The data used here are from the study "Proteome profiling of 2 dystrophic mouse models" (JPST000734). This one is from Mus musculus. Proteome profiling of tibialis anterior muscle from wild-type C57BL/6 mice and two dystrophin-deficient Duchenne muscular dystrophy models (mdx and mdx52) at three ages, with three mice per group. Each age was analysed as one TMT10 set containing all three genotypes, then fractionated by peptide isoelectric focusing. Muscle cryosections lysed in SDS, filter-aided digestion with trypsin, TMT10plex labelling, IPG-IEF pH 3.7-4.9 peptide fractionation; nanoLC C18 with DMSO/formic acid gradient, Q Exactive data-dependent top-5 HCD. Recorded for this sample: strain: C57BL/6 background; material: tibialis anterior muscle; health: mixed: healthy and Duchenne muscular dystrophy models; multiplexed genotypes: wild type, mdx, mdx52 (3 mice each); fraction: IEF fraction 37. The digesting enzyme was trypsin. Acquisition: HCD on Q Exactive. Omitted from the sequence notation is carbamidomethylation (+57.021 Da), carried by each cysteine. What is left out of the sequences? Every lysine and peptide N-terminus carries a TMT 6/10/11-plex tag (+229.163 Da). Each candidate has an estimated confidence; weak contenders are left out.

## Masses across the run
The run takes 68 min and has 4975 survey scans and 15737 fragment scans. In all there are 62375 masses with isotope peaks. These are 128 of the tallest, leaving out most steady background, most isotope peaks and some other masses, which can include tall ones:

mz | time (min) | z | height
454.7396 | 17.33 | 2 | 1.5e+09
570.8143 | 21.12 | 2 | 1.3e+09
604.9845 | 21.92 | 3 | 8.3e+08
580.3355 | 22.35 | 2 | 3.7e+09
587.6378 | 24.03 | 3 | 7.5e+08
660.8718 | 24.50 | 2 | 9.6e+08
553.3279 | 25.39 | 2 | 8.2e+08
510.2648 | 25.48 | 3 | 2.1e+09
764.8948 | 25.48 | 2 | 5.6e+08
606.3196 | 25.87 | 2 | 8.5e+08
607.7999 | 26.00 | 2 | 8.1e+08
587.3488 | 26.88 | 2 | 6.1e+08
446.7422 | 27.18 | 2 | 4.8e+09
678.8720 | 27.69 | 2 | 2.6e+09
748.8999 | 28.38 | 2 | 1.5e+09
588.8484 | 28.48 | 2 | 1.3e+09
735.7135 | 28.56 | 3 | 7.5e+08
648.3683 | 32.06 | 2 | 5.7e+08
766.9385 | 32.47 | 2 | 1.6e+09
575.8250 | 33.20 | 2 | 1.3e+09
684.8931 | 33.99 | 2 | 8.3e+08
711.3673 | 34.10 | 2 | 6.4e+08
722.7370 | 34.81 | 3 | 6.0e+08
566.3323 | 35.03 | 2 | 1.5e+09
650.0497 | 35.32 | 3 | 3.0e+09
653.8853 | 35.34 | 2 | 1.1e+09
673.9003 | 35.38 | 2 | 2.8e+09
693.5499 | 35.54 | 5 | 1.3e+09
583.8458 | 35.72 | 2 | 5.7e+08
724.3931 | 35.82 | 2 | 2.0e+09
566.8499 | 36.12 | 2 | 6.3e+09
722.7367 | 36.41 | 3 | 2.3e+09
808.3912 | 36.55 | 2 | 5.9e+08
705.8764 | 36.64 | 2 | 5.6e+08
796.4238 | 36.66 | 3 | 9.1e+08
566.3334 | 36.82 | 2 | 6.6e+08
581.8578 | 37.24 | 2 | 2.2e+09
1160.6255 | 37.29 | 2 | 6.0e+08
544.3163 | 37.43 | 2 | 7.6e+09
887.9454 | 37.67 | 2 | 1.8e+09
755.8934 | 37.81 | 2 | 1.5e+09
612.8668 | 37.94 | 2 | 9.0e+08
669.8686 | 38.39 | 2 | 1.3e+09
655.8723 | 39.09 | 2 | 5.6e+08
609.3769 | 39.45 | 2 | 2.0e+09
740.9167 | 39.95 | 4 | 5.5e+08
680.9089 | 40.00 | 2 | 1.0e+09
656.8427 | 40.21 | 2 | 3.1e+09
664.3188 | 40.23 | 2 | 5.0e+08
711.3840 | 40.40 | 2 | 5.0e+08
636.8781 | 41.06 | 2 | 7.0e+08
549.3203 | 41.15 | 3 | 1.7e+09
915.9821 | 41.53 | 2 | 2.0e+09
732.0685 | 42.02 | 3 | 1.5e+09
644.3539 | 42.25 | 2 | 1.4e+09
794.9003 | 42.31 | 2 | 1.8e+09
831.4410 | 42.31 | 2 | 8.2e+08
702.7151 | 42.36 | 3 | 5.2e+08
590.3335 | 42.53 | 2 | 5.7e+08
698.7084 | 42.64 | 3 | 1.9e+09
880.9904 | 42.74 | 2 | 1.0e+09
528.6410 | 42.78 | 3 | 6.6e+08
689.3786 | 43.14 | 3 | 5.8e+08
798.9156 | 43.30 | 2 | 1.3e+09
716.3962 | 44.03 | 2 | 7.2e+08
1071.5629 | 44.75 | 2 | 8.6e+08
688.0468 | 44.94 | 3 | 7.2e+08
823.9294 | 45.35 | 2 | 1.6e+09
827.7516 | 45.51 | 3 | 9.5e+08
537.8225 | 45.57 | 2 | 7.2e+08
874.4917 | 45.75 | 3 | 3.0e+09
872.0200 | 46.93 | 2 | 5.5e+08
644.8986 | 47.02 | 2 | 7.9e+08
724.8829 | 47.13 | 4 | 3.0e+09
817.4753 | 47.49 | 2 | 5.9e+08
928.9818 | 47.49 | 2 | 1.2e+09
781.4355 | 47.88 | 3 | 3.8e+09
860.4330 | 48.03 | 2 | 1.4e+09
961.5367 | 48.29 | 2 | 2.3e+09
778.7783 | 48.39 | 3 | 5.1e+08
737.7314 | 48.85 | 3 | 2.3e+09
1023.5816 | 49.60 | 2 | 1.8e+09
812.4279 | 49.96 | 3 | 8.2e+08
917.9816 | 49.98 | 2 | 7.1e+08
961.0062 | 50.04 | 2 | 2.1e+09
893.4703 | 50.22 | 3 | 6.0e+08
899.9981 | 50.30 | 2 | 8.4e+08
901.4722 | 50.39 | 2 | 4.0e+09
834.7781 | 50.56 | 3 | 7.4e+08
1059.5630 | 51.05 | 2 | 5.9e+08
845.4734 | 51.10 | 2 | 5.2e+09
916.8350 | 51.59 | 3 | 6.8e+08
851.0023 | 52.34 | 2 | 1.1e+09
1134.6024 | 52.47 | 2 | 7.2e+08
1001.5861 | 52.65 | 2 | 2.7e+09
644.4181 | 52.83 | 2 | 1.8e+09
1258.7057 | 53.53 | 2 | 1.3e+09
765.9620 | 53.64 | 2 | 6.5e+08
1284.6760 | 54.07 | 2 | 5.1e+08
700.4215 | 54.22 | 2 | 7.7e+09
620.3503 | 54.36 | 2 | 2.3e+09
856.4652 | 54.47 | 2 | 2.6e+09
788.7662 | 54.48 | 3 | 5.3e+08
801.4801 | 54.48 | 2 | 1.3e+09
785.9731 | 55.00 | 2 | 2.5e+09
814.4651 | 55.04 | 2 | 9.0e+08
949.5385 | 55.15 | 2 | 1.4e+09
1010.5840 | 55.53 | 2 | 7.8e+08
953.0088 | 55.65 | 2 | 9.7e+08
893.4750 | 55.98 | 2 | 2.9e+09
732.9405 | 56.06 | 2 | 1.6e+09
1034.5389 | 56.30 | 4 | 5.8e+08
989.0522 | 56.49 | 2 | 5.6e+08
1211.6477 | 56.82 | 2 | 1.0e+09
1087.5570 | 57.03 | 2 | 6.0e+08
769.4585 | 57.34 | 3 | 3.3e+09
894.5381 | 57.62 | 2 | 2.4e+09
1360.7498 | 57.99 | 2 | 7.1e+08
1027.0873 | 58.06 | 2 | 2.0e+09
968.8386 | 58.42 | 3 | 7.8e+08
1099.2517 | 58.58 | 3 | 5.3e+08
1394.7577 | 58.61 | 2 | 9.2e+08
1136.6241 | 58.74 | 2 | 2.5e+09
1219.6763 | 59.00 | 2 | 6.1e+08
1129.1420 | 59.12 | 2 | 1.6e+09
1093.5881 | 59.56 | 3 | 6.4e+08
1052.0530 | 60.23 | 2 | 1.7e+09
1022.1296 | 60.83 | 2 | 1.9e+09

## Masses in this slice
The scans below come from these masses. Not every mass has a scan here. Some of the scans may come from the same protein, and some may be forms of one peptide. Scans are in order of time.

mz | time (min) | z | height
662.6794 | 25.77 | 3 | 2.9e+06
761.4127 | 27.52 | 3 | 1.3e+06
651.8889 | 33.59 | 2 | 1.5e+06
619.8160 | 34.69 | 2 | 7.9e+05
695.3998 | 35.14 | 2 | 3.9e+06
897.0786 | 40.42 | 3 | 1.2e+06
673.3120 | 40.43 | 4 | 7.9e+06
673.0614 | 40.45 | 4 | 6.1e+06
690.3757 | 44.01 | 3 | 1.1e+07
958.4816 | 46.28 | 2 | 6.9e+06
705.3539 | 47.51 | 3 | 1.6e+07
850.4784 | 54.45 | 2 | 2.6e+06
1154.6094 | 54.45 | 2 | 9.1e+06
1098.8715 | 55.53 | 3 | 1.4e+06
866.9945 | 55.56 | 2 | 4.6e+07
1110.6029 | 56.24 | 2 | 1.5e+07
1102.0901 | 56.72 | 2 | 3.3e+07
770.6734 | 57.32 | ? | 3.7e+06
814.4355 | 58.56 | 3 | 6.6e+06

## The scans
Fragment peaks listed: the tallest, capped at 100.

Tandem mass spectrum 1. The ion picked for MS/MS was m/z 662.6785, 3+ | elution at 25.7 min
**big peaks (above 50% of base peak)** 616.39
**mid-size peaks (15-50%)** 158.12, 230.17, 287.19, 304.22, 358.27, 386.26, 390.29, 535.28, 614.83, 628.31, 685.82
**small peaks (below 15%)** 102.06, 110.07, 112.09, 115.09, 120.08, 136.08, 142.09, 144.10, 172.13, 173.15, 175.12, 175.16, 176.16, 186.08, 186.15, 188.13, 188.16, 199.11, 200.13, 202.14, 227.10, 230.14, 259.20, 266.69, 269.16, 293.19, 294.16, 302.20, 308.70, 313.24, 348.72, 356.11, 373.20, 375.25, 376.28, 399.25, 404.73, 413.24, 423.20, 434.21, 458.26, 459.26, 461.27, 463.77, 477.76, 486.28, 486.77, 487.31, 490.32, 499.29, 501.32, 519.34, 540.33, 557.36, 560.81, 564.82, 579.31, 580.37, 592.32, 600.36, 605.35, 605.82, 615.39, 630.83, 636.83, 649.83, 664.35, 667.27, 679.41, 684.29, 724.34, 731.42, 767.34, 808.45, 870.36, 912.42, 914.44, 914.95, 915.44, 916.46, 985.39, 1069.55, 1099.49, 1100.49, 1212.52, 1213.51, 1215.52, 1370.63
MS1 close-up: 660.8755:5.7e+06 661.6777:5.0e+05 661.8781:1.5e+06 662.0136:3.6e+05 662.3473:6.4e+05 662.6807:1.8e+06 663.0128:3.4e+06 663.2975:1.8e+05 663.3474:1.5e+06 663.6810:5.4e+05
Identified fragments: 376.28 = y(1) +K, 519.34 = y(2) +E(+14.02), 616.39 = y(3) +P, 308.70 = y(3)²⁺, 731.42 = y(4) +D, 287.19 = b(1) +G, 386.26 = b(2) +V, 540.33 = b(4) +PG, 348.72 = b(5)²⁺ +R, 413.24 = b(6)²⁺ +E, 477.76 = b(7)²⁺ +E, 1069.55 = b(8) +D, 535.28 = b(8)²⁺, 628.31 = b(10)²⁺ +AD, 1370.63 = b(11) +D, 685.82 = b(11)²⁺, 501.32 = y(2)-H2O, 679.41 = b(5)-NH3, 808.45 = b(6)-NH3, 404.73 = b(6)-NH3²⁺, 259.20 = a(1), 358.27 = a(2), 684.29 = internal PGREED, 102.06 = immonium E, 112.09 = immonium R-NH3, 230.17 = cleaved tag
Interpretation: GVPGREEDADDPE(+14.02)K
Posterior probability: 90%
Also possible: none

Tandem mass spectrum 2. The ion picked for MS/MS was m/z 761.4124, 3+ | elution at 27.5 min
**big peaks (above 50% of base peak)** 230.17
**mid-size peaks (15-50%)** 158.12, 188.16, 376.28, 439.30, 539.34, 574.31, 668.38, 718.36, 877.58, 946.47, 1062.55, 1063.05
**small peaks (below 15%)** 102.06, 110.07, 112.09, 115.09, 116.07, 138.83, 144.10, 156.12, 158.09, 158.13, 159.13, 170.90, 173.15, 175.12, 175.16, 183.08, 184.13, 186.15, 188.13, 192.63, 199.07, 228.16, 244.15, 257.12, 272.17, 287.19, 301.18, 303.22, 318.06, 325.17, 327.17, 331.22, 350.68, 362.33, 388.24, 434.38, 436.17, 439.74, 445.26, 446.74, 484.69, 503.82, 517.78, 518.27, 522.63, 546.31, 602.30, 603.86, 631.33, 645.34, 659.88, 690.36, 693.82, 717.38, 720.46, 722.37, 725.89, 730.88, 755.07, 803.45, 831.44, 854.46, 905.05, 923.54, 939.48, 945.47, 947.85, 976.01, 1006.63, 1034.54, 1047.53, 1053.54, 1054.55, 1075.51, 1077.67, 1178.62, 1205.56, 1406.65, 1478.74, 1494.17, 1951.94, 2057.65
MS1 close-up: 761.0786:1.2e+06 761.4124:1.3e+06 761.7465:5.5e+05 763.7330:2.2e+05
Identified fragments: 376.28 = y(1) +K, 877.58 = y(4) +GSK, 439.30 = y(4)²⁺, 1006.63 = y(5) +E, 503.82 = y(5)²⁺, 1077.67 = y(6) +A, 539.34 = y(6)²⁺, 603.86 = y(7)²⁺ +E, 668.38 = y(8)²⁺ +E, 725.89 = y(9)²⁺ +D, 854.46 = y(12)²⁺ +GSL, 976.01 = y(15)²⁺ +GGE, 331.22 = b(1) +T, 388.24 = b(2) +G, 445.26 = b(3) +G, 574.31 = b(4) +E, 631.33 = b(5) +G, 718.36 = b(6) +S, 831.44 = b(7) +L, 946.47 = b(8) +D, 1075.51 = b(9) +E, 717.38 = y(9)-NH3²⁺, 303.22 = a(1), 546.31 = a(4), 690.36 = a(6), 803.45 = a(7), 755.07 = precursor-H2O³⁺, 102.06 = immonium E, 230.17 = cleaved tag
Interpretation: TGGEGSLDEEAEGSKK via the M+1 peak
Posterior probability: 99%
Also possible: none

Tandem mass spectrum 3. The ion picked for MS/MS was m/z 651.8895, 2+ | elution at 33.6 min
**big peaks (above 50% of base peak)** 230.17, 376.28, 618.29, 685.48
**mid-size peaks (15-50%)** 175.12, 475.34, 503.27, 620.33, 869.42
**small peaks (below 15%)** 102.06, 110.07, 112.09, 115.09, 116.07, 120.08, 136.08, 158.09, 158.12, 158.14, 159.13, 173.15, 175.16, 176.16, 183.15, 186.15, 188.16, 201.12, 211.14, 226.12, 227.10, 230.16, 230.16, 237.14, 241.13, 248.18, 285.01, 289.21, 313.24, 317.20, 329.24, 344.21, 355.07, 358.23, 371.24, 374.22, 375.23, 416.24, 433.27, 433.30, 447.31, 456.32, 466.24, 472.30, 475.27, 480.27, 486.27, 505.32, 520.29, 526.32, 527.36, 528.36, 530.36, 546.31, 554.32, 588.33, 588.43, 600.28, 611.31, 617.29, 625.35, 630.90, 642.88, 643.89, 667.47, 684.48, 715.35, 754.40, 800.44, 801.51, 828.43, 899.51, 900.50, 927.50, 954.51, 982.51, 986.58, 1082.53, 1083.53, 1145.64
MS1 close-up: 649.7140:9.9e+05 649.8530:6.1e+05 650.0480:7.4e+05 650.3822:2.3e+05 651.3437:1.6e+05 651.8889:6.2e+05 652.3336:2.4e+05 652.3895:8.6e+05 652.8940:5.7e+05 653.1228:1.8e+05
Identified fragments: 376.28 = y(1) +K, 475.34 = y(2) +V, 588.43 = y(3) +L, 685.48 = y(4) +P, 986.58 = y(7) +GED, 317.20 = b(1) +S, 374.22 = b(2) +G, 503.27 = b(3) +E, 618.29 = b(4) +D, 715.35 = b(5) +P, 828.43 = b(6) +L, 927.50 = b(7) +V, 667.47 = y(4)-H2O, 600.28 = b(4)-H2O, 289.21 = a(1), 475.27 = a(3), 800.44 = a(6), 899.51 = a(7), 642.88 = precursor-H2O²⁺, 183.15 = internal PL-CO, 211.14 = internal PL, 102.06 = immonium E, 230.17 = cleaved tag, 900.50 = a(7) M+1
Interpretation: SGEDPLVK
Posterior probability: 99%
Also possible: none

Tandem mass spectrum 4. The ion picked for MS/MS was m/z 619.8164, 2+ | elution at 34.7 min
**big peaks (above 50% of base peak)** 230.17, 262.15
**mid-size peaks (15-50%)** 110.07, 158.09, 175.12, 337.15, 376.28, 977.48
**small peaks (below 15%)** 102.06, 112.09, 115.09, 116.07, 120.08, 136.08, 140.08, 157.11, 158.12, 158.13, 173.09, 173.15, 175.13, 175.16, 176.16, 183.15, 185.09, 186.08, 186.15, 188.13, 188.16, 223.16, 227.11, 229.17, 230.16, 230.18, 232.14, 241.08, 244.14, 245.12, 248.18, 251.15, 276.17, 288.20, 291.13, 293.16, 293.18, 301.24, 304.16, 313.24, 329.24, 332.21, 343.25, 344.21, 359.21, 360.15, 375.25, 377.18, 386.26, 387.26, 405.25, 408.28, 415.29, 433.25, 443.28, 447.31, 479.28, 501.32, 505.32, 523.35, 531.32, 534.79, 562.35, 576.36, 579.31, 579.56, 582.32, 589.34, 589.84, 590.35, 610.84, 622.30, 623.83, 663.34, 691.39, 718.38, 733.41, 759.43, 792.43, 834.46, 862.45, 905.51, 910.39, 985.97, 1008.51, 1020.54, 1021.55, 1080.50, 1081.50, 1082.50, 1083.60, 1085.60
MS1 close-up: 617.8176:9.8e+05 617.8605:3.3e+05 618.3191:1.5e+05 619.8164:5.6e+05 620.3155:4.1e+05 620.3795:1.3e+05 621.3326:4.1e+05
Identified fragments: 175.12 = y(1) +R, 262.15 = y(2) +S, 377.18 = y(3) +D, 910.39 = y(7), 329.24 = b(1) +V, 443.28 = b(2) +N, 590.35 = b(3) +F, 733.41 = b(4) +E(+14.02), 862.45 = b(5) +E, 977.48 = b(6) +D, 157.11 = y(1)-H2O, 158.09 = y(1)-NH3, 244.14 = y(2)-H2O, 245.12 = y(2)-NH3, 360.15 = y(3)-NH3, 301.24 = a(1), 415.29 = a(2), 562.35 = a(3), 834.46 = a(5), 102.06 = immonium E, 112.09 = immonium R-NH3, 120.08 = immonium F, 230.17 = cleaved tag
Interpretation: VNFE(+14.02)EDSR
Posterior probability: 85%
Also possible: none of these (15%)

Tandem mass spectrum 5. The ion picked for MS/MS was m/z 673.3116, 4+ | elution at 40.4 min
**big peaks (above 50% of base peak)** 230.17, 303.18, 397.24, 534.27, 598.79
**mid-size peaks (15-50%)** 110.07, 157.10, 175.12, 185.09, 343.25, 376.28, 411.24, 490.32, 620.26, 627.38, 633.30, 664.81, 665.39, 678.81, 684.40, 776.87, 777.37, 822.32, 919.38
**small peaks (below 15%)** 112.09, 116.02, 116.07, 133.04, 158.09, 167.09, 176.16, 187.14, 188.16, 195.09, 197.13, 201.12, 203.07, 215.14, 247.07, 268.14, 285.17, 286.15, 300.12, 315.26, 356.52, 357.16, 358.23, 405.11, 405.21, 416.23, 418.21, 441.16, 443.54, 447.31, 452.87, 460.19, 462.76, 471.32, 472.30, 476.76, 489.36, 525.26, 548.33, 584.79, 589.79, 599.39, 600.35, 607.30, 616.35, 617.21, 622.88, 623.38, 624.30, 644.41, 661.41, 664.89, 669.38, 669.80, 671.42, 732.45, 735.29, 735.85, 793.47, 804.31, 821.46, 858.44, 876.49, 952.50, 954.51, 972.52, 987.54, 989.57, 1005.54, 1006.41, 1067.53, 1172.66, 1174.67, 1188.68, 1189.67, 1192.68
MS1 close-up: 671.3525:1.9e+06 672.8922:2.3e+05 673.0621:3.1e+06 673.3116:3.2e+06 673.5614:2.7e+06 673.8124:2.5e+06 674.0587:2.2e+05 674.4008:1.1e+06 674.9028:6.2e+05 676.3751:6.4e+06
Identified fragments: 175.12 = y(1) +R, 303.18 = y(2) +Q, 418.21 = y(3) +D, 620.26 = y(5) +SD, 735.29 = y(6) +D, 822.32 = y(7) +S, 919.38 = y(8) +P, 460.19 = y(8)²⁺, 1006.41 = y(9) +S, 343.25 = b(1) +L, 490.32 = b(2) +F, 627.38 = b(3) +H, 684.40 = b(4) +G, 821.46 = b(5) +H, 411.24 = b(5)²⁺, 952.50 = b(6) +M, 476.76 = b(6)²⁺, 1067.53 = b(7) +D, 534.27 = b(7)²⁺, 356.52 = b(7)³⁺, 598.79 = b(8)²⁺ +E, 678.81 = b(9)²⁺ +C, 452.87 = b(9)³⁺, 158.09 = y(1)-NH3, 285.17 = y(2)-H2O, 286.15 = y(2)-NH3, 804.31 = y(7)-H2O, 525.26 = b(7)-H2O²⁺, 589.79 = b(8)-H2O²⁺, 669.80 = b(9)-H2O²⁺, 776.87 = b(11)-H2O²⁺, 315.26 = a(1), 599.39 = a(3), 793.47 = a(5), 157.10 = internal SP-CO, 167.09 = internal HG-CO, 185.09 = internal SP, 187.14 = internal LT-CO, 195.09 = internal HG, 197.13 = internal LT-H2O, 201.12 = internal IS, 203.07 = internal SD, 215.14 = internal LT, 247.07 = internal MD, 300.12 = internal PSD, 405.11 = internal DEC, 441.16 = internal GHMD, 617.21 = internal PSDSDD, 110.07 = immonium H, 112.09 = immonium R-NH3, 133.04 = immonium C(cam), 230.17 = cleaved tag, 777.37 = b(11)-H2O²⁺ M+1
Interpretation: LFHGHMDECLTISPSDSDDQR via the M+1 peak
Posterior probability: 99%
Also possible: none

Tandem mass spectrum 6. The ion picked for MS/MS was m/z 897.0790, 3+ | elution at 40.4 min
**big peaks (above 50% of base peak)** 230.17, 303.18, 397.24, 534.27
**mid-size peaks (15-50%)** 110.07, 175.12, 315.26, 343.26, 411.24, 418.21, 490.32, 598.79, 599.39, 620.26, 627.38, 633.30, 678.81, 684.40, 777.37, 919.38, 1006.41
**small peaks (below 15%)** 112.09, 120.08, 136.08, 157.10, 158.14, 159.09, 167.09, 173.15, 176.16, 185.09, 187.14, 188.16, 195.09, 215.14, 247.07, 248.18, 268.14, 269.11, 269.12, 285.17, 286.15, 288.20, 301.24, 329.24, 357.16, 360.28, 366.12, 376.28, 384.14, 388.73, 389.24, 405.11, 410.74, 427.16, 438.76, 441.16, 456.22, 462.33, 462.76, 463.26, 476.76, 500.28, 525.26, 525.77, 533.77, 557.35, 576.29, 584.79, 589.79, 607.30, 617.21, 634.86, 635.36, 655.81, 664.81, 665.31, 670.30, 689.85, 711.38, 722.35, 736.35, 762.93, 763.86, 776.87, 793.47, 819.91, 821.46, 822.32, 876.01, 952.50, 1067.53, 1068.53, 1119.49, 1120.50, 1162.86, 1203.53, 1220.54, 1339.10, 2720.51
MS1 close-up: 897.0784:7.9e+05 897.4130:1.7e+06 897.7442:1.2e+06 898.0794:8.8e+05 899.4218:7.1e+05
Identified fragments: 175.12 = y(1) +R, 303.18 = y(2) +Q, 418.21 = y(3) +D, 620.26 = y(5) +SD, 822.32 = y(7) +SD, 919.38 = y(8) +P, 1006.41 = y(9) +S, 1119.49 = y(10) +I, 1220.54 = y(11) +T, 343.26 = b(1) +L, 490.32 = b(2) +F, 627.38 = b(3) +H, 684.40 = b(4) +G, 821.46 = b(5) +H, 411.24 = b(5)²⁺, 952.50 = b(6) +M, 476.76 = b(6)²⁺, 1067.53 = b(7) +D, 534.27 = b(7)²⁺, 598.79 = b(8)²⁺ +E, 678.81 = b(9)²⁺ +C, 285.17 = y(2)-H2O, 286.15 = y(2)-NH3, 525.26 = b(7)-H2O²⁺, 589.79 = b(8)-H2O²⁺, 776.87 = b(11)-H2O²⁺, 315.26 = a(1), 462.33 = a(2), 599.39 = a(3), 793.47 = a(5), 157.10 = internal SP-CO, 167.09 = internal HG-CO, 185.09 = internal SP, 187.14 = internal LT-CO, 195.09 = internal HG, 215.14 = internal LT, 247.07 = internal MD, 269.11 = internal HM, 384.14 = internal HMD, 405.11 = internal DEC, 441.16 = internal GHMD, 617.21 = internal PSDSDD, 110.07 = immonium H, 112.09 = immonium R-NH3, 120.08 = immonium F, 230.17 = cleaved tag, 777.37 = b(11)-H2O²⁺ M+1, 1068.53 = b(7) M+1, 1120.50 = y(10) M+1
Interpretation: LFHGHMDECLTISPSDSDDQR
Posterior probability: 99%
Also possible: none

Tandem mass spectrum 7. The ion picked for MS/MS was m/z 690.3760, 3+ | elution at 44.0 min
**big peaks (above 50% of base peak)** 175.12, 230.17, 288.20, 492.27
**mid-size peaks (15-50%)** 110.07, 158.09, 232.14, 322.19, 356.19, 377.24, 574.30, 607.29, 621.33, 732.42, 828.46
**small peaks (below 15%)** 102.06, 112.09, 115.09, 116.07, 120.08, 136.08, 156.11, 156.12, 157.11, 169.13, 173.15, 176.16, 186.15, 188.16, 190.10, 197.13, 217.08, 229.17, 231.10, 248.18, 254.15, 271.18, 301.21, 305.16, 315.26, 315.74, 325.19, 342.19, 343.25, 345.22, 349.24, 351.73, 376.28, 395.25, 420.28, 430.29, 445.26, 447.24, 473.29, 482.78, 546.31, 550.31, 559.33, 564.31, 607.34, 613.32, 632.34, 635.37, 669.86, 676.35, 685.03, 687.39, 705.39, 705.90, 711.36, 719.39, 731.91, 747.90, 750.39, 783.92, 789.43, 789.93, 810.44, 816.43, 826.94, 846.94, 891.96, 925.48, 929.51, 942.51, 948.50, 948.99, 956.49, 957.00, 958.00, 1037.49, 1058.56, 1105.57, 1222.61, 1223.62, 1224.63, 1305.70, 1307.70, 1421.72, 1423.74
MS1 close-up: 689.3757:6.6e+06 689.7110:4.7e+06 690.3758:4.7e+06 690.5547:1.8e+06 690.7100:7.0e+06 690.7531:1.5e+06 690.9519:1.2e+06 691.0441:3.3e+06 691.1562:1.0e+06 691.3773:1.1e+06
Identified fragments: 175.12 = y(1) +R, 288.20 = y(2) +L, 632.34 = y(6), 828.46 = y(8) +PV, 942.51 = y(9) +N, 1105.57 = y(10) +Y, 731.91 = y(11)²⁺ +K, 789.43 = y(12)²⁺ +D, 846.94 = y(13)²⁺ +N(+0.98), 377.24 = b(1) +F, 492.27 = b(2) +N(+0.98), 607.29 = b(3) +D, 482.78 = b(4)²⁺ +K, 564.31 = b(5)²⁺ +Y, 621.33 = b(6)²⁺ +N, 669.86 = b(7)²⁺ +P, 719.39 = b(8)²⁺ +V, 747.90 = b(9)²⁺ +G, 826.94 = b(11)²⁺ +AS, 157.11 = y(1)-H2O, 158.09 = y(1)-NH3, 271.18 = y(2)-NH3, 810.44 = y(8)-H2O, 925.48 = y(9)-NH3, 1224.63 = b(6)-NH3, 349.24 = a(1), 169.13 = internal PV-CO, 197.13 = internal PV, 217.08 = internal SE, 254.15 = internal PVG, 325.19 = internal PVGA, 473.29 = internal DK, 635.37 = internal KYN, 102.06 = immonium E, 112.09 = immonium R-NH3, 120.08 = immonium F, 136.08 = immonium Y, 230.17 = cleaved tag, 732.42 = y(11)²⁺ M+1, 789.93 = y(12)²⁺ M+1
Interpretation: FN(+0.98)DKYNPVGASELR
Posterior probability: 99%
Also possible: none

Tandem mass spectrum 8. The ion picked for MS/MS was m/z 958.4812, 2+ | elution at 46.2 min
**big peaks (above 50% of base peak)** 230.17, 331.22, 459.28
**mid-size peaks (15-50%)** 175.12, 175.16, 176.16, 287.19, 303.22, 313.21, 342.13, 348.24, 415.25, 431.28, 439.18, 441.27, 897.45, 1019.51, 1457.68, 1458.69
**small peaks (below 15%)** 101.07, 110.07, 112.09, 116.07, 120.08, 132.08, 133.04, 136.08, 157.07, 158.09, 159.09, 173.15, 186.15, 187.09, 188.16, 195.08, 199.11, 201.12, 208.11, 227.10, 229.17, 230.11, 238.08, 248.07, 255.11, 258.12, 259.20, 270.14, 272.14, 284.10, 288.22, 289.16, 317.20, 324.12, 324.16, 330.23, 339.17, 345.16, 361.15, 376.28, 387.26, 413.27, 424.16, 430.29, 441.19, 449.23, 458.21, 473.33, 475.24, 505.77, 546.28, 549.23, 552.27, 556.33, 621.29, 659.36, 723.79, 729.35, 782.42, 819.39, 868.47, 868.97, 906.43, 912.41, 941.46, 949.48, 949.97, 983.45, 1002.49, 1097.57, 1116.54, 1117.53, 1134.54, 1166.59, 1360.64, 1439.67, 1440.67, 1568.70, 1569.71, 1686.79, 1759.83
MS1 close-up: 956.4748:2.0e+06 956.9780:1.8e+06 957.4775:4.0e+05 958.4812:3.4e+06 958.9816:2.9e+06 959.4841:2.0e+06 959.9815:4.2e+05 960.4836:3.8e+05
Identified fragments: 175.12 = y(1) +R, 289.16 = y(2) +N, 475.24 = y(3) +W, 546.28 = y(4) +A, 659.36 = y(5) +I, 819.39 = y(6) +C, 906.43 = y(7) +S, 1019.51 = y(8) +I, 1134.54 = y(9) +D, 1360.64 = y(11) +PE, 1457.68 = y(12) +P, 729.35 = y(12)²⁺, 331.22 = b(1) +T, 459.28 = b(2) +Q, 556.33 = b(3) +P, 782.42 = b(5) +PE, 897.45 = b(6) +D, 1097.57 = b(8) +IS, 158.09 = y(1)-NH3, 272.14 = y(2)-NH3, 458.21 = y(3)-NH3, 1002.49 = y(8)-NH3, 1116.54 = y(9)-H2O, 1439.67 = y(12)-H2O, 1440.67 = y(12)-NH3, 441.27 = b(2)-H2O, 303.22 = a(1), 431.28 = a(2), 949.48 = precursor-H2O²⁺, 949.97 = precursor-NH3²⁺, 199.11 = internal PE-CO, 201.12 = internal IS, 227.10 = internal PE, 248.07 = internal SC, 258.12 = internal AW, 324.12 = internal PED-H2O, 324.16 = internal PPE, 342.13 = internal PED, 345.16 = internal CIA, 361.15 = internal ISC, 439.18 = internal PPED, 552.27 = internal PPEDI, 101.07 = immonium Q, 112.09 = immonium R-NH3, 133.04 = immonium C(cam), 159.09 = immonium W, 230.17 = cleaved tag, 1458.69 = y(12) M+1
Interpretation: TQPPEDISCIAWNR
Posterior probability: 99%
Also possible: none

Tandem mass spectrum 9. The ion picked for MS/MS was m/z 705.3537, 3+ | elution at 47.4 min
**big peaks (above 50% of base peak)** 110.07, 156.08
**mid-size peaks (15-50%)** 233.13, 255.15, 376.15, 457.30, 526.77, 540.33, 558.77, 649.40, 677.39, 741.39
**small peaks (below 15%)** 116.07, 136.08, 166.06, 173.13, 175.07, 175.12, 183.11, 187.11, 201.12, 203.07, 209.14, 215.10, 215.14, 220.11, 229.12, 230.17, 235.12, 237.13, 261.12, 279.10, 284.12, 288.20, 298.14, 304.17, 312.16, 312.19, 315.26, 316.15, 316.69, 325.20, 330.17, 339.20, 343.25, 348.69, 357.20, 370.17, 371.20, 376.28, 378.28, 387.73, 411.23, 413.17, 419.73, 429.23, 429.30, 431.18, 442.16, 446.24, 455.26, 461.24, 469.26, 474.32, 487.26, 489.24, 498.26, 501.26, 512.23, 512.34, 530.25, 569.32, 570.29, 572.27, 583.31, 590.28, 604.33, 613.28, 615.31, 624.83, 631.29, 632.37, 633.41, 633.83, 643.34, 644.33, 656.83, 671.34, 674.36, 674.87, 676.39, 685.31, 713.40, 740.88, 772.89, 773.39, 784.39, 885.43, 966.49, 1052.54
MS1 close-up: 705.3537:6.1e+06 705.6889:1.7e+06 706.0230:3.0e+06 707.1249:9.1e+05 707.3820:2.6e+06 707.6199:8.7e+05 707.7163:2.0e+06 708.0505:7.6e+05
Identified fragments: 156.08 = y(1) +H, 255.15 = y(2) +V, 370.17 = y(3) +D, 570.29 = y(5) +SL, 685.31 = y(6) +D, 885.43 = y(8) +TV, 343.25 = b(1) +L, 457.30 = b(2) +N, 604.33 = b(3) +M(+15.99), 741.39 = b(4) +H, 371.20 = b(4)²⁺, 419.73 = b(5)²⁺ +P, 501.26 = b(6)²⁺ +Y, 558.77 = b(7)²⁺ +D, 615.31 = b(8)²⁺ +L, 772.89 = b(11)²⁺ +TVD, 237.13 = y(2)-H2O, 233.13 = y(4)-H2O²⁺, 540.33 = b(3)-CH4SO, 677.39 = b(4)-CH4SO, 1052.54 = b(7)-CH4SO, 656.83 = b(9)-H2O²⁺, 315.26 = a(1), 429.30 = a(2), 713.40 = a(4), 173.13 = internal TV-CO, 175.07 = internal DS-CO, 183.11 = internal TV-H2O, 187.11 = internal VD-CO, 201.12 = internal TV, 203.07 = internal DS, 215.10 = internal VD, 215.14 = internal LT, 229.12 = internal DL, 235.12 = internal HP, 261.12 = internal PY, 279.10 = internal YD, 298.14 = internal TVD-H2O, 312.16 = internal DLT-H2O, 316.15 = internal TVD, 330.17 = internal DLT, 376.15 = internal PYD, 429.23 = internal DLTV, 431.18 = internal DSLD, 489.24 = internal PYDL, 590.28 = internal PYDLT, 110.07 = immonium H, 136.08 = immonium Y, 230.17 = cleaved tag, 773.39 = b(11)²⁺ M+1
Interpretation: LNM(+15.99)HPYDLTVDSLDVH
Posterior probability: 99%
Also possible: none

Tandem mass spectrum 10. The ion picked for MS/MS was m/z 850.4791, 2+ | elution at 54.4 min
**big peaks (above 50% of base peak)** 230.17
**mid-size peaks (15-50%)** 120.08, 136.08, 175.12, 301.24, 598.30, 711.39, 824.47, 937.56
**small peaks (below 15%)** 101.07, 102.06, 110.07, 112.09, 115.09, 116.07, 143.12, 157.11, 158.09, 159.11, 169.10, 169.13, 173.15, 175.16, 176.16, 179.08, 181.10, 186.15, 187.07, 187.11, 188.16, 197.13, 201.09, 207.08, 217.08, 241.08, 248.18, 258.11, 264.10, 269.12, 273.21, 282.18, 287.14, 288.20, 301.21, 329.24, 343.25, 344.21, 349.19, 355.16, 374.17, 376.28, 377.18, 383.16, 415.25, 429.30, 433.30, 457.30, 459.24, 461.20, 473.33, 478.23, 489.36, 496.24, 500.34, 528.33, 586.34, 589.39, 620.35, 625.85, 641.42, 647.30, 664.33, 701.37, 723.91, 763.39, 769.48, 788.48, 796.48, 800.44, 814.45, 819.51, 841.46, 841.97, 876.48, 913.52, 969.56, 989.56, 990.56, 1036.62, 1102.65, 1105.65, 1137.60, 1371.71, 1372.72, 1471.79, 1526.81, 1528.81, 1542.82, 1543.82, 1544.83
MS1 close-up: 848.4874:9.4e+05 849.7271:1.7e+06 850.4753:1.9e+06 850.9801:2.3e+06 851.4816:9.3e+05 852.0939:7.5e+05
Identified fragments: 175.12 = y(1) +R, 478.23 = y(4) +SSE, 664.33 = y(6) +SV, 763.39 = y(7) +V, 876.48 = y(8) +L, 989.56 = y(9) +I, 1102.65 = y(10) +L, 1371.71 = y(13) +GD(-18.01)D, 329.24 = b(1) +V, 598.30 = b(4) +GD(-18.01)D, 711.39 = b(5) +L, 824.47 = b(6) +I, 937.56 = b(7) +L, 1036.62 = b(8) +V, 157.11 = y(1)-H2O, 158.09 = y(1)-NH3, 287.14 = y(2)-NH3, 374.17 = y(3)-NH3, 461.20 = y(4)-NH3, 647.30 = y(6)-NH3, 1105.65 = b(9)-H2O, 301.24 = a(1), 796.48 = a(6), 841.46 = precursor-H2O²⁺, 383.16 = internal GD(-18.01)DL, 102.06 = immonium E, 112.09 = immonium R-NH3, 230.17 = cleaved tag, 841.97 = precursor-H2O²⁺ M+1, 990.56 = y(9) M+1, 1372.72 = y(13) M+1
Interpretation: VGD(-18.01)DLILVSVSSER
Posterior probability: 45%
Also possible: VGDD(-18.01)LILVSVSSER (45%)
The peaks do not settle the modification site.

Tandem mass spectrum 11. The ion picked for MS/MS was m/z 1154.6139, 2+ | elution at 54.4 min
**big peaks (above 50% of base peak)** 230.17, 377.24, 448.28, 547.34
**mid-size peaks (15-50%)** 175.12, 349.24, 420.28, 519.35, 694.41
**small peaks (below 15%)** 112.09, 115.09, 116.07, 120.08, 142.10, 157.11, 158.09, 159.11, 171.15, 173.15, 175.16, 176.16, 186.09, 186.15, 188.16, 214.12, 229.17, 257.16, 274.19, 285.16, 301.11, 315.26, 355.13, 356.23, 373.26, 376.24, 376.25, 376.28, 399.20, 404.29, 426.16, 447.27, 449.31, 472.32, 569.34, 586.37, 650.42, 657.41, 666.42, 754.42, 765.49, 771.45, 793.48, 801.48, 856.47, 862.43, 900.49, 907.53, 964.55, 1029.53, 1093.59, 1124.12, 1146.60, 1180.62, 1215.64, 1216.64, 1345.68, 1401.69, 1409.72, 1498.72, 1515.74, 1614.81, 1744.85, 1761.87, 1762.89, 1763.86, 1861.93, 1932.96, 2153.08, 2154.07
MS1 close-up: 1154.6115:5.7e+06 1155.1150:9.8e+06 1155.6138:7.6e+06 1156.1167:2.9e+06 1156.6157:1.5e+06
Identified fragments: 175.12 = y(1) +R, 274.19 = y(2) +V, 373.26 = y(3) +V, 472.32 = y(4) +V, 586.37 = y(5) +N, 657.41 = y(6) +A, 771.45 = y(7) +N, 900.49 = y(8) +E, 1029.53 = y(9) +E, 1215.64 = y(11) +SV, 1401.69 = y(13) +GE, 1515.74 = y(14) +N, 1614.81 = y(15) +V, 1761.87 = y(16) +F, 377.24 = b(1) +F, 448.28 = b(2) +A, 547.34 = b(3) +V, 694.41 = b(4) +F, 793.48 = b(5) +V, 907.53 = b(6) +N, 964.55 = b(7) +G, 1093.59 = b(8) +E, 1180.62 = b(9) +S, 157.11 = y(1)-H2O, 158.09 = y(1)-NH3, 257.16 = y(2)-NH3, 356.23 = y(3)-NH3, 569.34 = y(5)-NH3, 754.42 = y(7)-NH3, 1498.72 = y(14)-NH3, 1744.85 = y(16)-NH3, 349.24 = a(1), 420.28 = a(2), 519.35 = a(3), 666.42 = a(4), 765.49 = a(5), 186.09 = internal NA, 214.12 = internal VN, 285.16 = internal ANV, 301.11 = internal NGE, 399.20 = internal NANV, 112.09 = immonium R-NH3, 120.08 = immonium F, 230.17 = cleaved tag, 1216.64 = y(11) M+1
Interpretation: FAVFVNGESVEENANVVVR
Posterior probability: 99%
Also possible: none

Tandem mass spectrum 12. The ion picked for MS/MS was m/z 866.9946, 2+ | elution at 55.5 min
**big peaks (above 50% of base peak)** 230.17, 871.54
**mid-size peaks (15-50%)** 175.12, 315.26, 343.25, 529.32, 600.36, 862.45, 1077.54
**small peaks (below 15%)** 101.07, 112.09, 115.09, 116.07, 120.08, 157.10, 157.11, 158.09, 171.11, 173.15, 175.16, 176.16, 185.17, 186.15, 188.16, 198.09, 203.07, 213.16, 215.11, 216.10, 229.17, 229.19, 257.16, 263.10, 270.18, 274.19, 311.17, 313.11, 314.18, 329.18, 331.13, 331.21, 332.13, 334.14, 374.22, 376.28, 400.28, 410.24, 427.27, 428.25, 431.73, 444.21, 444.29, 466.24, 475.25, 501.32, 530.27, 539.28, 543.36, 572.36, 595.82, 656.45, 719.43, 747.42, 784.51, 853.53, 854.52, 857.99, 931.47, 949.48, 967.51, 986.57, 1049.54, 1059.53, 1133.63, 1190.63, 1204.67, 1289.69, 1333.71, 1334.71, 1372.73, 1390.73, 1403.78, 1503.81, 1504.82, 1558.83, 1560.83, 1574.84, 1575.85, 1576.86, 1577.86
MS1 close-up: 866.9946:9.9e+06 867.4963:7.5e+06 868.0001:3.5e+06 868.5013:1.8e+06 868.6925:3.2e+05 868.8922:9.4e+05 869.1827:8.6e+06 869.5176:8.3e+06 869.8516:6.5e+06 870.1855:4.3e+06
Identified fragments: 175.12 = y(1) +R, 274.19 = y(2) +V, 331.21 = y(3) +G, 444.29 = y(4) +I, 543.36 = y(5) +V, 656.45 = y(6) +L, 784.51 = y(7) +Q, 871.54 = y(8) +S, 986.57 = y(9) +D, 1133.63 = y(10) +F, 1204.67 = y(11) +A, 1333.71 = y(12) +E, 1390.73 = y(13) +G, 343.25 = b(1) +L, 400.28 = b(2) +G, 529.32 = b(3) +E, 600.36 = b(4) +A, 747.42 = b(5) +F, 862.45 = b(6) +D, 949.48 = b(7) +S, 1077.54 = b(8) +Q, 1190.63 = b(9) +L, 1289.69 = b(10) +V, 157.11 = y(1)-H2O, 158.09 = y(1)-NH3, 257.16 = y(2)-NH3, 314.18 = y(3)-NH3, 427.27 = y(4)-NH3, 853.53 = y(8)-H2O, 1372.73 = y(13)-H2O, 931.47 = b(7)-H2O, 1059.53 = b(8)-H2O, 315.26 = a(1), 501.32 = a(3), 572.36 = a(4), 719.43 = a(5), 1049.54 = a(8), 857.99 = precursor-H2O²⁺, 157.10 = internal GV, 171.11 = internal IG, 185.17 = internal LV-CO, 198.09 = internal SQ-H2O, 203.07 = internal DS, 213.16 = internal LV, 216.10 = internal SQ, 263.10 = internal FD, 270.18 = internal VIG, 311.17 = internal SQL-H2O, 313.11 = internal DSQ-H2O, 329.18 = internal SQL, 331.13 = internal DSQ, 334.14 = internal AFD, 428.25 = internal SQLV, 444.21 = internal DSQL, 101.07 = immonium Q, 112.09 = immonium R-NH3, 120.08 = immonium F, 230.17 = cleaved tag
Interpretation: LGEAFDSQLVIGVR
Posterior probability: 99%
Also possible: none

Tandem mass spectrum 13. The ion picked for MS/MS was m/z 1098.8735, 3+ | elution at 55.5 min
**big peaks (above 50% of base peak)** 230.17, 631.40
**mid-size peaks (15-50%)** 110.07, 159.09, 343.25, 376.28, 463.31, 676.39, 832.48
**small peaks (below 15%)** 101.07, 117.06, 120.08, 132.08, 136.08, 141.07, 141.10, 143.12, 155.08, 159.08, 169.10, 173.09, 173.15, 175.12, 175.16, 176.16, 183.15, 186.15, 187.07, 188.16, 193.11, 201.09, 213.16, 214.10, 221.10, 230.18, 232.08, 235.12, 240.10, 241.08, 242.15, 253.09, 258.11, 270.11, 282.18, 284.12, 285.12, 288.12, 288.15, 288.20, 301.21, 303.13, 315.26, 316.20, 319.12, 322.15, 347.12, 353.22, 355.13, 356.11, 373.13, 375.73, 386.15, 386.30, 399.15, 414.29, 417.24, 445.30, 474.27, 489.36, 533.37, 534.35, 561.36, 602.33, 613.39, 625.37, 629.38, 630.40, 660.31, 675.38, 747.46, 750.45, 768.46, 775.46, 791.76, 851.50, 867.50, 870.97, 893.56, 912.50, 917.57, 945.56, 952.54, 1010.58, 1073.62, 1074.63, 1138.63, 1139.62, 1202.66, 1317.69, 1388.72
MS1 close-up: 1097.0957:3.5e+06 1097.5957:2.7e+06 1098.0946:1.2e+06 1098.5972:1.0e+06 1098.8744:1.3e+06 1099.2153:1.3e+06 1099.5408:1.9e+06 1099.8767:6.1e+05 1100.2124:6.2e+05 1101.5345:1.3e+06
Identified fragments: 376.28 = y(1) +K, 463.31 = y(2) +S, 534.35 = y(3) +A, 631.40 = y(4) +P, 316.20 = y(4)²⁺, 768.46 = y(5) +H, 343.25 = b(1) +L, 414.29 = b(2) +A, 561.36 = b(3) +F, 676.39 = b(4) +D, 775.46 = b(5) +V, 832.48 = b(6) +G, 945.56 = b(7) +L, 1073.62 = b(8) +Q, 1202.66 = b(9) +E, 1317.69 = b(10) +D, 1388.72 = b(11) +A, 445.30 = y(2)-H2O, 613.39 = y(4)-H2O, 750.45 = y(5)-H2O, 375.73 = y(5)-H2O²⁺, 851.50 = y(6)-CH4SO, 952.54 = y(7)-CH4SO, 1138.63 = y(8)-CH4SO, 315.26 = a(1), 386.30 = a(2), 533.37 = a(3), 747.46 = a(5), 917.57 = a(7), 141.07 = internal TG-H2O, 141.10 = internal PA-CO, 155.08 = internal AT-H2O, 159.08 = internal TG, 169.10 = internal PA, 173.09 = internal AT, 187.07 = internal DA, 201.09 = internal EA, 232.08 = internal AC, 235.12 = internal HP, 240.10 = internal QE-H2O, 242.15 = internal LQ, 258.11 = internal QE, 270.11 = internal DAT-H2O, 288.12 = internal DAT, 319.12 = internal CW-CO, 347.12 = internal CW, 355.13 = internal QED-H2O, 373.13 = internal QED, 386.15 = internal TM(+15.99)H, 101.07 = immonium Q, 110.07 = immonium H, 120.08 = immonium F, 159.09 = immonium W, 230.17 = cleaved tag, 1074.63 = b(8) M+1
Interpretation: LAFDVGLQEDATGEACWWTM(+15.99)HPASK
Posterior probability: 98%
Also possible: none

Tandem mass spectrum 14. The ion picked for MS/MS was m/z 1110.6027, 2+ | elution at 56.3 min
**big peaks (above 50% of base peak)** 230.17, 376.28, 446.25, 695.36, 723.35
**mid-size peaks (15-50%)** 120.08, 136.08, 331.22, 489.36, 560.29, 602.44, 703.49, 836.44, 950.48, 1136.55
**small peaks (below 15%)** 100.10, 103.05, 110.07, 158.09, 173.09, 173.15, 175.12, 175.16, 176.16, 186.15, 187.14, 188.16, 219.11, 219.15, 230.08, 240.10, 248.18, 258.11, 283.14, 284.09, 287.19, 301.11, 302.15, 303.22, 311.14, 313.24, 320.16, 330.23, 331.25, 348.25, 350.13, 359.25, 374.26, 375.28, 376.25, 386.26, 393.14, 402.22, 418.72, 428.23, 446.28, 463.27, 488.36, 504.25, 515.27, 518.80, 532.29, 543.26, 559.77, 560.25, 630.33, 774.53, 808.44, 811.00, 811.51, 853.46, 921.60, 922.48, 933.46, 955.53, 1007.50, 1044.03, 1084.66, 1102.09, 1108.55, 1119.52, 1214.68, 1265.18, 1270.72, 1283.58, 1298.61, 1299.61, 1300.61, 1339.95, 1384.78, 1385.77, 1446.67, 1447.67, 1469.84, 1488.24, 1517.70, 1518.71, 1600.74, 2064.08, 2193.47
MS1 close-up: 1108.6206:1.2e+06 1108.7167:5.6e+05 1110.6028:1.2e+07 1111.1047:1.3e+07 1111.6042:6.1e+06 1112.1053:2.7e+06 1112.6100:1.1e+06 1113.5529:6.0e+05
Identified fragments: 376.28 = y(1) +K, 489.36 = y(2) +I, 602.44 = y(3) +I, 703.49 = y(4) +T, 774.53 = y(5) +A, 921.60 = y(6) +F, 1084.66 = y(7) +Y, 1270.72 = y(9) +GE, 1384.78 = y(10) +N, 331.22 = b(1) +T, 446.25 = b(2) +D, 560.29 = b(3) +N, 723.35 = b(4) +Y, 836.44 = b(5) +I, 950.48 = b(6) +N, 1007.50 = b(7) +G, 1136.55 = b(8) +E, 1299.61 = b(9) +Y, 1446.67 = b(10) +F, 359.25 = y(1)-NH3, 428.23 = b(2)-H2O, 543.26 = b(3)-NH3, 933.46 = b(6)-NH3, 1119.52 = b(8)-NH3, 1600.74 = b(12)-H2O, 303.22 = a(1), 532.29 = a(3), 695.36 = a(4), 808.44 = a(5), 922.48 = a(6), 1108.55 = a(8), 1102.09 = precursor-NH3²⁺, 173.09 = internal AT, 219.11 = internal FA, 230.08 = internal DN, 283.14 = internal YF-CO, 301.11 = internal NGE, 302.15 = internal FAT-H2O, 311.14 = internal YF, 320.16 = internal FAT, 350.13 = internal GEY, 393.14 = internal DNY, 120.08 = immonium F, 136.08 = immonium Y, 230.17 = cleaved tag, 1300.61 = b(9) M+1
Interpretation: TDNYINGEYFATIIK
Posterior probability: 99%
Also possible: none

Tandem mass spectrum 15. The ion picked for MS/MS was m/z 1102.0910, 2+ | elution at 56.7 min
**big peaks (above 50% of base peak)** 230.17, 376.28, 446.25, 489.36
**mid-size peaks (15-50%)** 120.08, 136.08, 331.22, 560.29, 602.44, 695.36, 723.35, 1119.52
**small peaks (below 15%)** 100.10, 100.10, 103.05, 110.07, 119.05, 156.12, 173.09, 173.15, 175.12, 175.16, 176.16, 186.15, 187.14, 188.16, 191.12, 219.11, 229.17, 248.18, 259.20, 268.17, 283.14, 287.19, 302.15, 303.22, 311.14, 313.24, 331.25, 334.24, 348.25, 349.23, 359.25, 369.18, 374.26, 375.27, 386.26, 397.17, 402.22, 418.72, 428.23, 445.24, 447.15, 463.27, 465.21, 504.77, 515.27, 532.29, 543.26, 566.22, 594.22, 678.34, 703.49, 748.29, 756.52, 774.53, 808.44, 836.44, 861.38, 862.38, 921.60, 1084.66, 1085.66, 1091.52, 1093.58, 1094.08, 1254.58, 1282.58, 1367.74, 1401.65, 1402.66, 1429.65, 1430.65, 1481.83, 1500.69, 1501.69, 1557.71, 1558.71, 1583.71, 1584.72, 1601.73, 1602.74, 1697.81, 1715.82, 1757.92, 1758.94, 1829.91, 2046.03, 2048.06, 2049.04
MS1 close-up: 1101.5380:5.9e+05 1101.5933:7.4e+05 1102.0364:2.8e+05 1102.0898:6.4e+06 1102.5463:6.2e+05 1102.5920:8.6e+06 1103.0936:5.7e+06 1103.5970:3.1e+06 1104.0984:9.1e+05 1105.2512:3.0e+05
Compared with scan 14, this peptide measures about 17.02 Da lighter. Recurring here: that scan's b(5), y(1), y(2), y(3), y(4), y(5), y(6) and y(7). Shifted by that mass: that scan's b(8) to 1119.52, b(9) to 1282.58, b(10) to 1429.65, y(10) to 1367.74.
Identified fragments: 376.28 = y(1) +K, 489.36 = y(2) +I, 602.44 = y(3) +I, 703.49 = y(4) +T, 774.53 = y(5) +A, 921.60 = y(6) +F, 1084.66 = y(7) +Y, 1367.74 = y(10) +N(-17.03)GE, 331.22 = b(1) +T, 446.25 = b(2) +D, 560.29 = b(3) +N, 723.35 = b(4) +Y, 836.44 = b(5) +I, 1119.52 = b(8) +N(-17.03)GE, 1282.58 = b(9) +Y, 1429.65 = b(10) +F, 1500.69 = b(11) +A, 1601.73 = b(12) +T, 359.25 = y(1)-NH3, 756.52 = y(5)-H2O, 428.23 = b(2)-H2O, 543.26 = b(3)-NH3, 1583.71 = b(12)-H2O, 1584.72 = b(12)-NH3, 1697.81 = b(13)-NH3, 303.22 = a(1), 532.29 = a(3), 695.36 = a(4), 808.44 = a(5), 1091.52 = a(8), 1254.58 = a(9), 1401.65 = a(10), 1093.58 = precursor-NH3²⁺, 173.09 = internal AT, 191.12 = internal FA-CO, 219.11 = internal FA, 283.14 = internal YF-CO, 311.14 = internal YF, 397.17 = internal IN(-17.03)GE, 447.15 = internal N(-17.03)GEY, 120.08 = immonium F, 136.08 = immonium Y, 230.17 = cleaved tag, 1085.66 = y(7) M+1, 1094.08 = precursor-NH3²⁺ M+1, 1402.66 = a(10) M+1, 1430.65 = b(10) M+1, 1501.69 = b(11) M+1, 1602.74 = b(12) M+1
Interpretation: TDNYIN(-17.03)GEYFATIIK
Posterior probability: 70%
Also possible: none of these (30%)

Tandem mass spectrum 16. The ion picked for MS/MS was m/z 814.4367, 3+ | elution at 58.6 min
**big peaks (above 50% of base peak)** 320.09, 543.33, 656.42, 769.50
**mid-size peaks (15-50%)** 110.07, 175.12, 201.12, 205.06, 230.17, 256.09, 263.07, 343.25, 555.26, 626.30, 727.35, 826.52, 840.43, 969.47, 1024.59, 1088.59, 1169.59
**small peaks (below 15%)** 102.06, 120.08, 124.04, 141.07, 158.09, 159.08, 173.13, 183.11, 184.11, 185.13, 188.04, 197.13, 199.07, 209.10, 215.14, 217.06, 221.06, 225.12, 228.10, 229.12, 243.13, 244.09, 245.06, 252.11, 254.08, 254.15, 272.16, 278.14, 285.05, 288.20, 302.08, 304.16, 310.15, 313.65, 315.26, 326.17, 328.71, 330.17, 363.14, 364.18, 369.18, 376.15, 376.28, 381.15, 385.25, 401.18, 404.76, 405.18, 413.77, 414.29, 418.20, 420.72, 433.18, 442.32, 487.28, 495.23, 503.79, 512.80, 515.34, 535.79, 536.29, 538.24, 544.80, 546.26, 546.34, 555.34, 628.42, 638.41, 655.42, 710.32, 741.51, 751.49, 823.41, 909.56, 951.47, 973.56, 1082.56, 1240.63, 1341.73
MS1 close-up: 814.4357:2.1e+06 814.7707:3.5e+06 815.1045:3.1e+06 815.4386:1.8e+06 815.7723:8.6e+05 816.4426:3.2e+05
Identified fragments: 175.12 = y(1) +R, 304.16 = y(2) +E, 418.20 = y(3) +N, 555.26 = y(4) +H, 278.14 = y(4)²⁺, 626.30 = y(5) +A, 313.65 = y(5)²⁺, 727.35 = y(6) +T, 364.18 = y(6)²⁺, 840.43 = y(7) +I, 420.72 = y(7)²⁺, 969.47 = y(8) +E, 1082.56 = y(9) +L, 1169.59 = y(10) +S, 1240.63 = y(11) +A, 343.25 = b(1) +I, 414.29 = b(2) +A, 543.33 = b(3) +E, 656.42 = b(4) +L, 769.50 = b(5) +L, 826.52 = b(6) +G, 973.56 = b(7) +M(+15.99), 1088.59 = b(8) +D, 158.09 = y(1)-NH3, 401.18 = y(3)-NH3, 538.24 = y(4)-NH3, 710.32 = y(6)-NH3, 823.41 = y(7)-NH3, 951.47 = y(8)-H2O, 638.41 = b(4)-H2O, 751.49 = b(5)-H2O, 909.56 = b(7)-CH4SO, 1024.59 = b(8)-CH4SO, 1341.73 = b(11)-H2O, 315.26 = a(1), 515.34 = a(3), 628.42 = a(4), 741.51 = a(5), 141.07 = internal AS-H2O, 159.08 = internal AS, 173.13 = internal SL-CO, 183.11 = internal SL-H2O, 185.13 = internal LA, 197.13 = internal IT-H2O, 201.12 = internal SL, 205.06 = internal GM(+15.99), 209.10 = internal AH, 215.14 = internal IT, 225.12 = internal EL-H2O, 229.12 = internal DL, 243.13 = internal EL, 244.09 = internal NE, 252.11 = internal HN, 254.15 = internal LAS-H2O, 263.07 = internal M(+15.99)D, 272.16 = internal LAS, 310.15 = internal TAH, 320.09 = internal GM(+15.99)D, 330.17 = internal SLE, 363.14 = internal HNE-H2O, 376.15 = internal M(+15.99)DL, 381.15 = internal HNE, 433.18 = internal LGM(+15.99)D, 102.06 = immonium E, 110.07 = immonium H, 230.17 = cleaved tag
Interpretation: IAELLGM(+15.99)DLASLEITAHNER
Posterior probability: 99%
Also possible: none

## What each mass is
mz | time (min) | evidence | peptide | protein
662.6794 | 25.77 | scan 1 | GVPGREEDADDPE(+14.02)K | Ryr1
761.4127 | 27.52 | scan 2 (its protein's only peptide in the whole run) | TGGEGSLDEEAEGSKK via the M+1 peak | Palm3 (rests on one peptide)
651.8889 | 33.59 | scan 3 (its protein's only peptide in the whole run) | SGEDPLVK | Gng11 (or a close relative) (rests on one peptide)
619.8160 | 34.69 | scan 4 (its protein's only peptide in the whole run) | VNFE(+14.02)EDSR | Sec31a (rests on one peptide)
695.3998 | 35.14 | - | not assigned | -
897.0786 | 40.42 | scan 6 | LFHGHMDECLTISPSDSDDQR | Ryr1
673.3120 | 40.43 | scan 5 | LFHGHMDECLTISPSDSDDQR via the M+1 peak | Ryr1
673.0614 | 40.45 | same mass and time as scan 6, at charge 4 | LFHGHMDECLTISPSDSDDQR | Ryr1
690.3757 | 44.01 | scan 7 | FN(+0.98)DKYNPVGASELR | Ampd1
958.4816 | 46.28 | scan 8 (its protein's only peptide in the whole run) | TQPPEDISCIAWNR | Sec31a (rests on one peptide)
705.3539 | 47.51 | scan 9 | LNM(+15.99)HPYDLTVDSLDVH | Ampd1
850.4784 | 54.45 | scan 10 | VGD(-18.01)DLILVSVSSER (site uncertain) | Ryr1 (or a close relative)
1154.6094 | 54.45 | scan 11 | FAVFVNGESVEENANVVVR | Ryr1
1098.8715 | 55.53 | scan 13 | LAFDVGLQEDATGEACWWTM(+15.99)HPASK | Ryr1
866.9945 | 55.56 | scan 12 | LGEAFDSQLVIGVR | Cul5
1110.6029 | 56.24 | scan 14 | TDNYINGEYFATIIK | Ampd1
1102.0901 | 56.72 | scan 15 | TDNYIN(-17.03)GEYFATIIK (uncertain) | Ampd1, if the peptide is right
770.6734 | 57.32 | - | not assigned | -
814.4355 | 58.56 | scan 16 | IAELLGM(+15.99)DLASLEITAHNER | Ryr1

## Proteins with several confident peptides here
- Scans 1, 5, 6, 10, 11, 13 and 16: 6 peptides of Ryanodine receptor 1 (Ryr1, E9PZQ0). These scans cover residues 132-156, 166-179, 223-243, 2338-2356, 3579-3592 and 4735-4754 of its 5035 residues. 1 of the peptides could also come from a close relative.
- Scans 4 and 8: 2 peptides of Protein transport protein Sec31A (Sec31a, Q3UPL0). These scans cover residues 165-178 and 478-485 of its 1230 residues.
- Scans 7, 9 and 14: 3 peptides of AMP deaminase 1 (Ampd1, Q3V1D3). These scans cover residues 346-361, 373-386 and 392-406 of its 745 residues. Scan 15 may belong here too.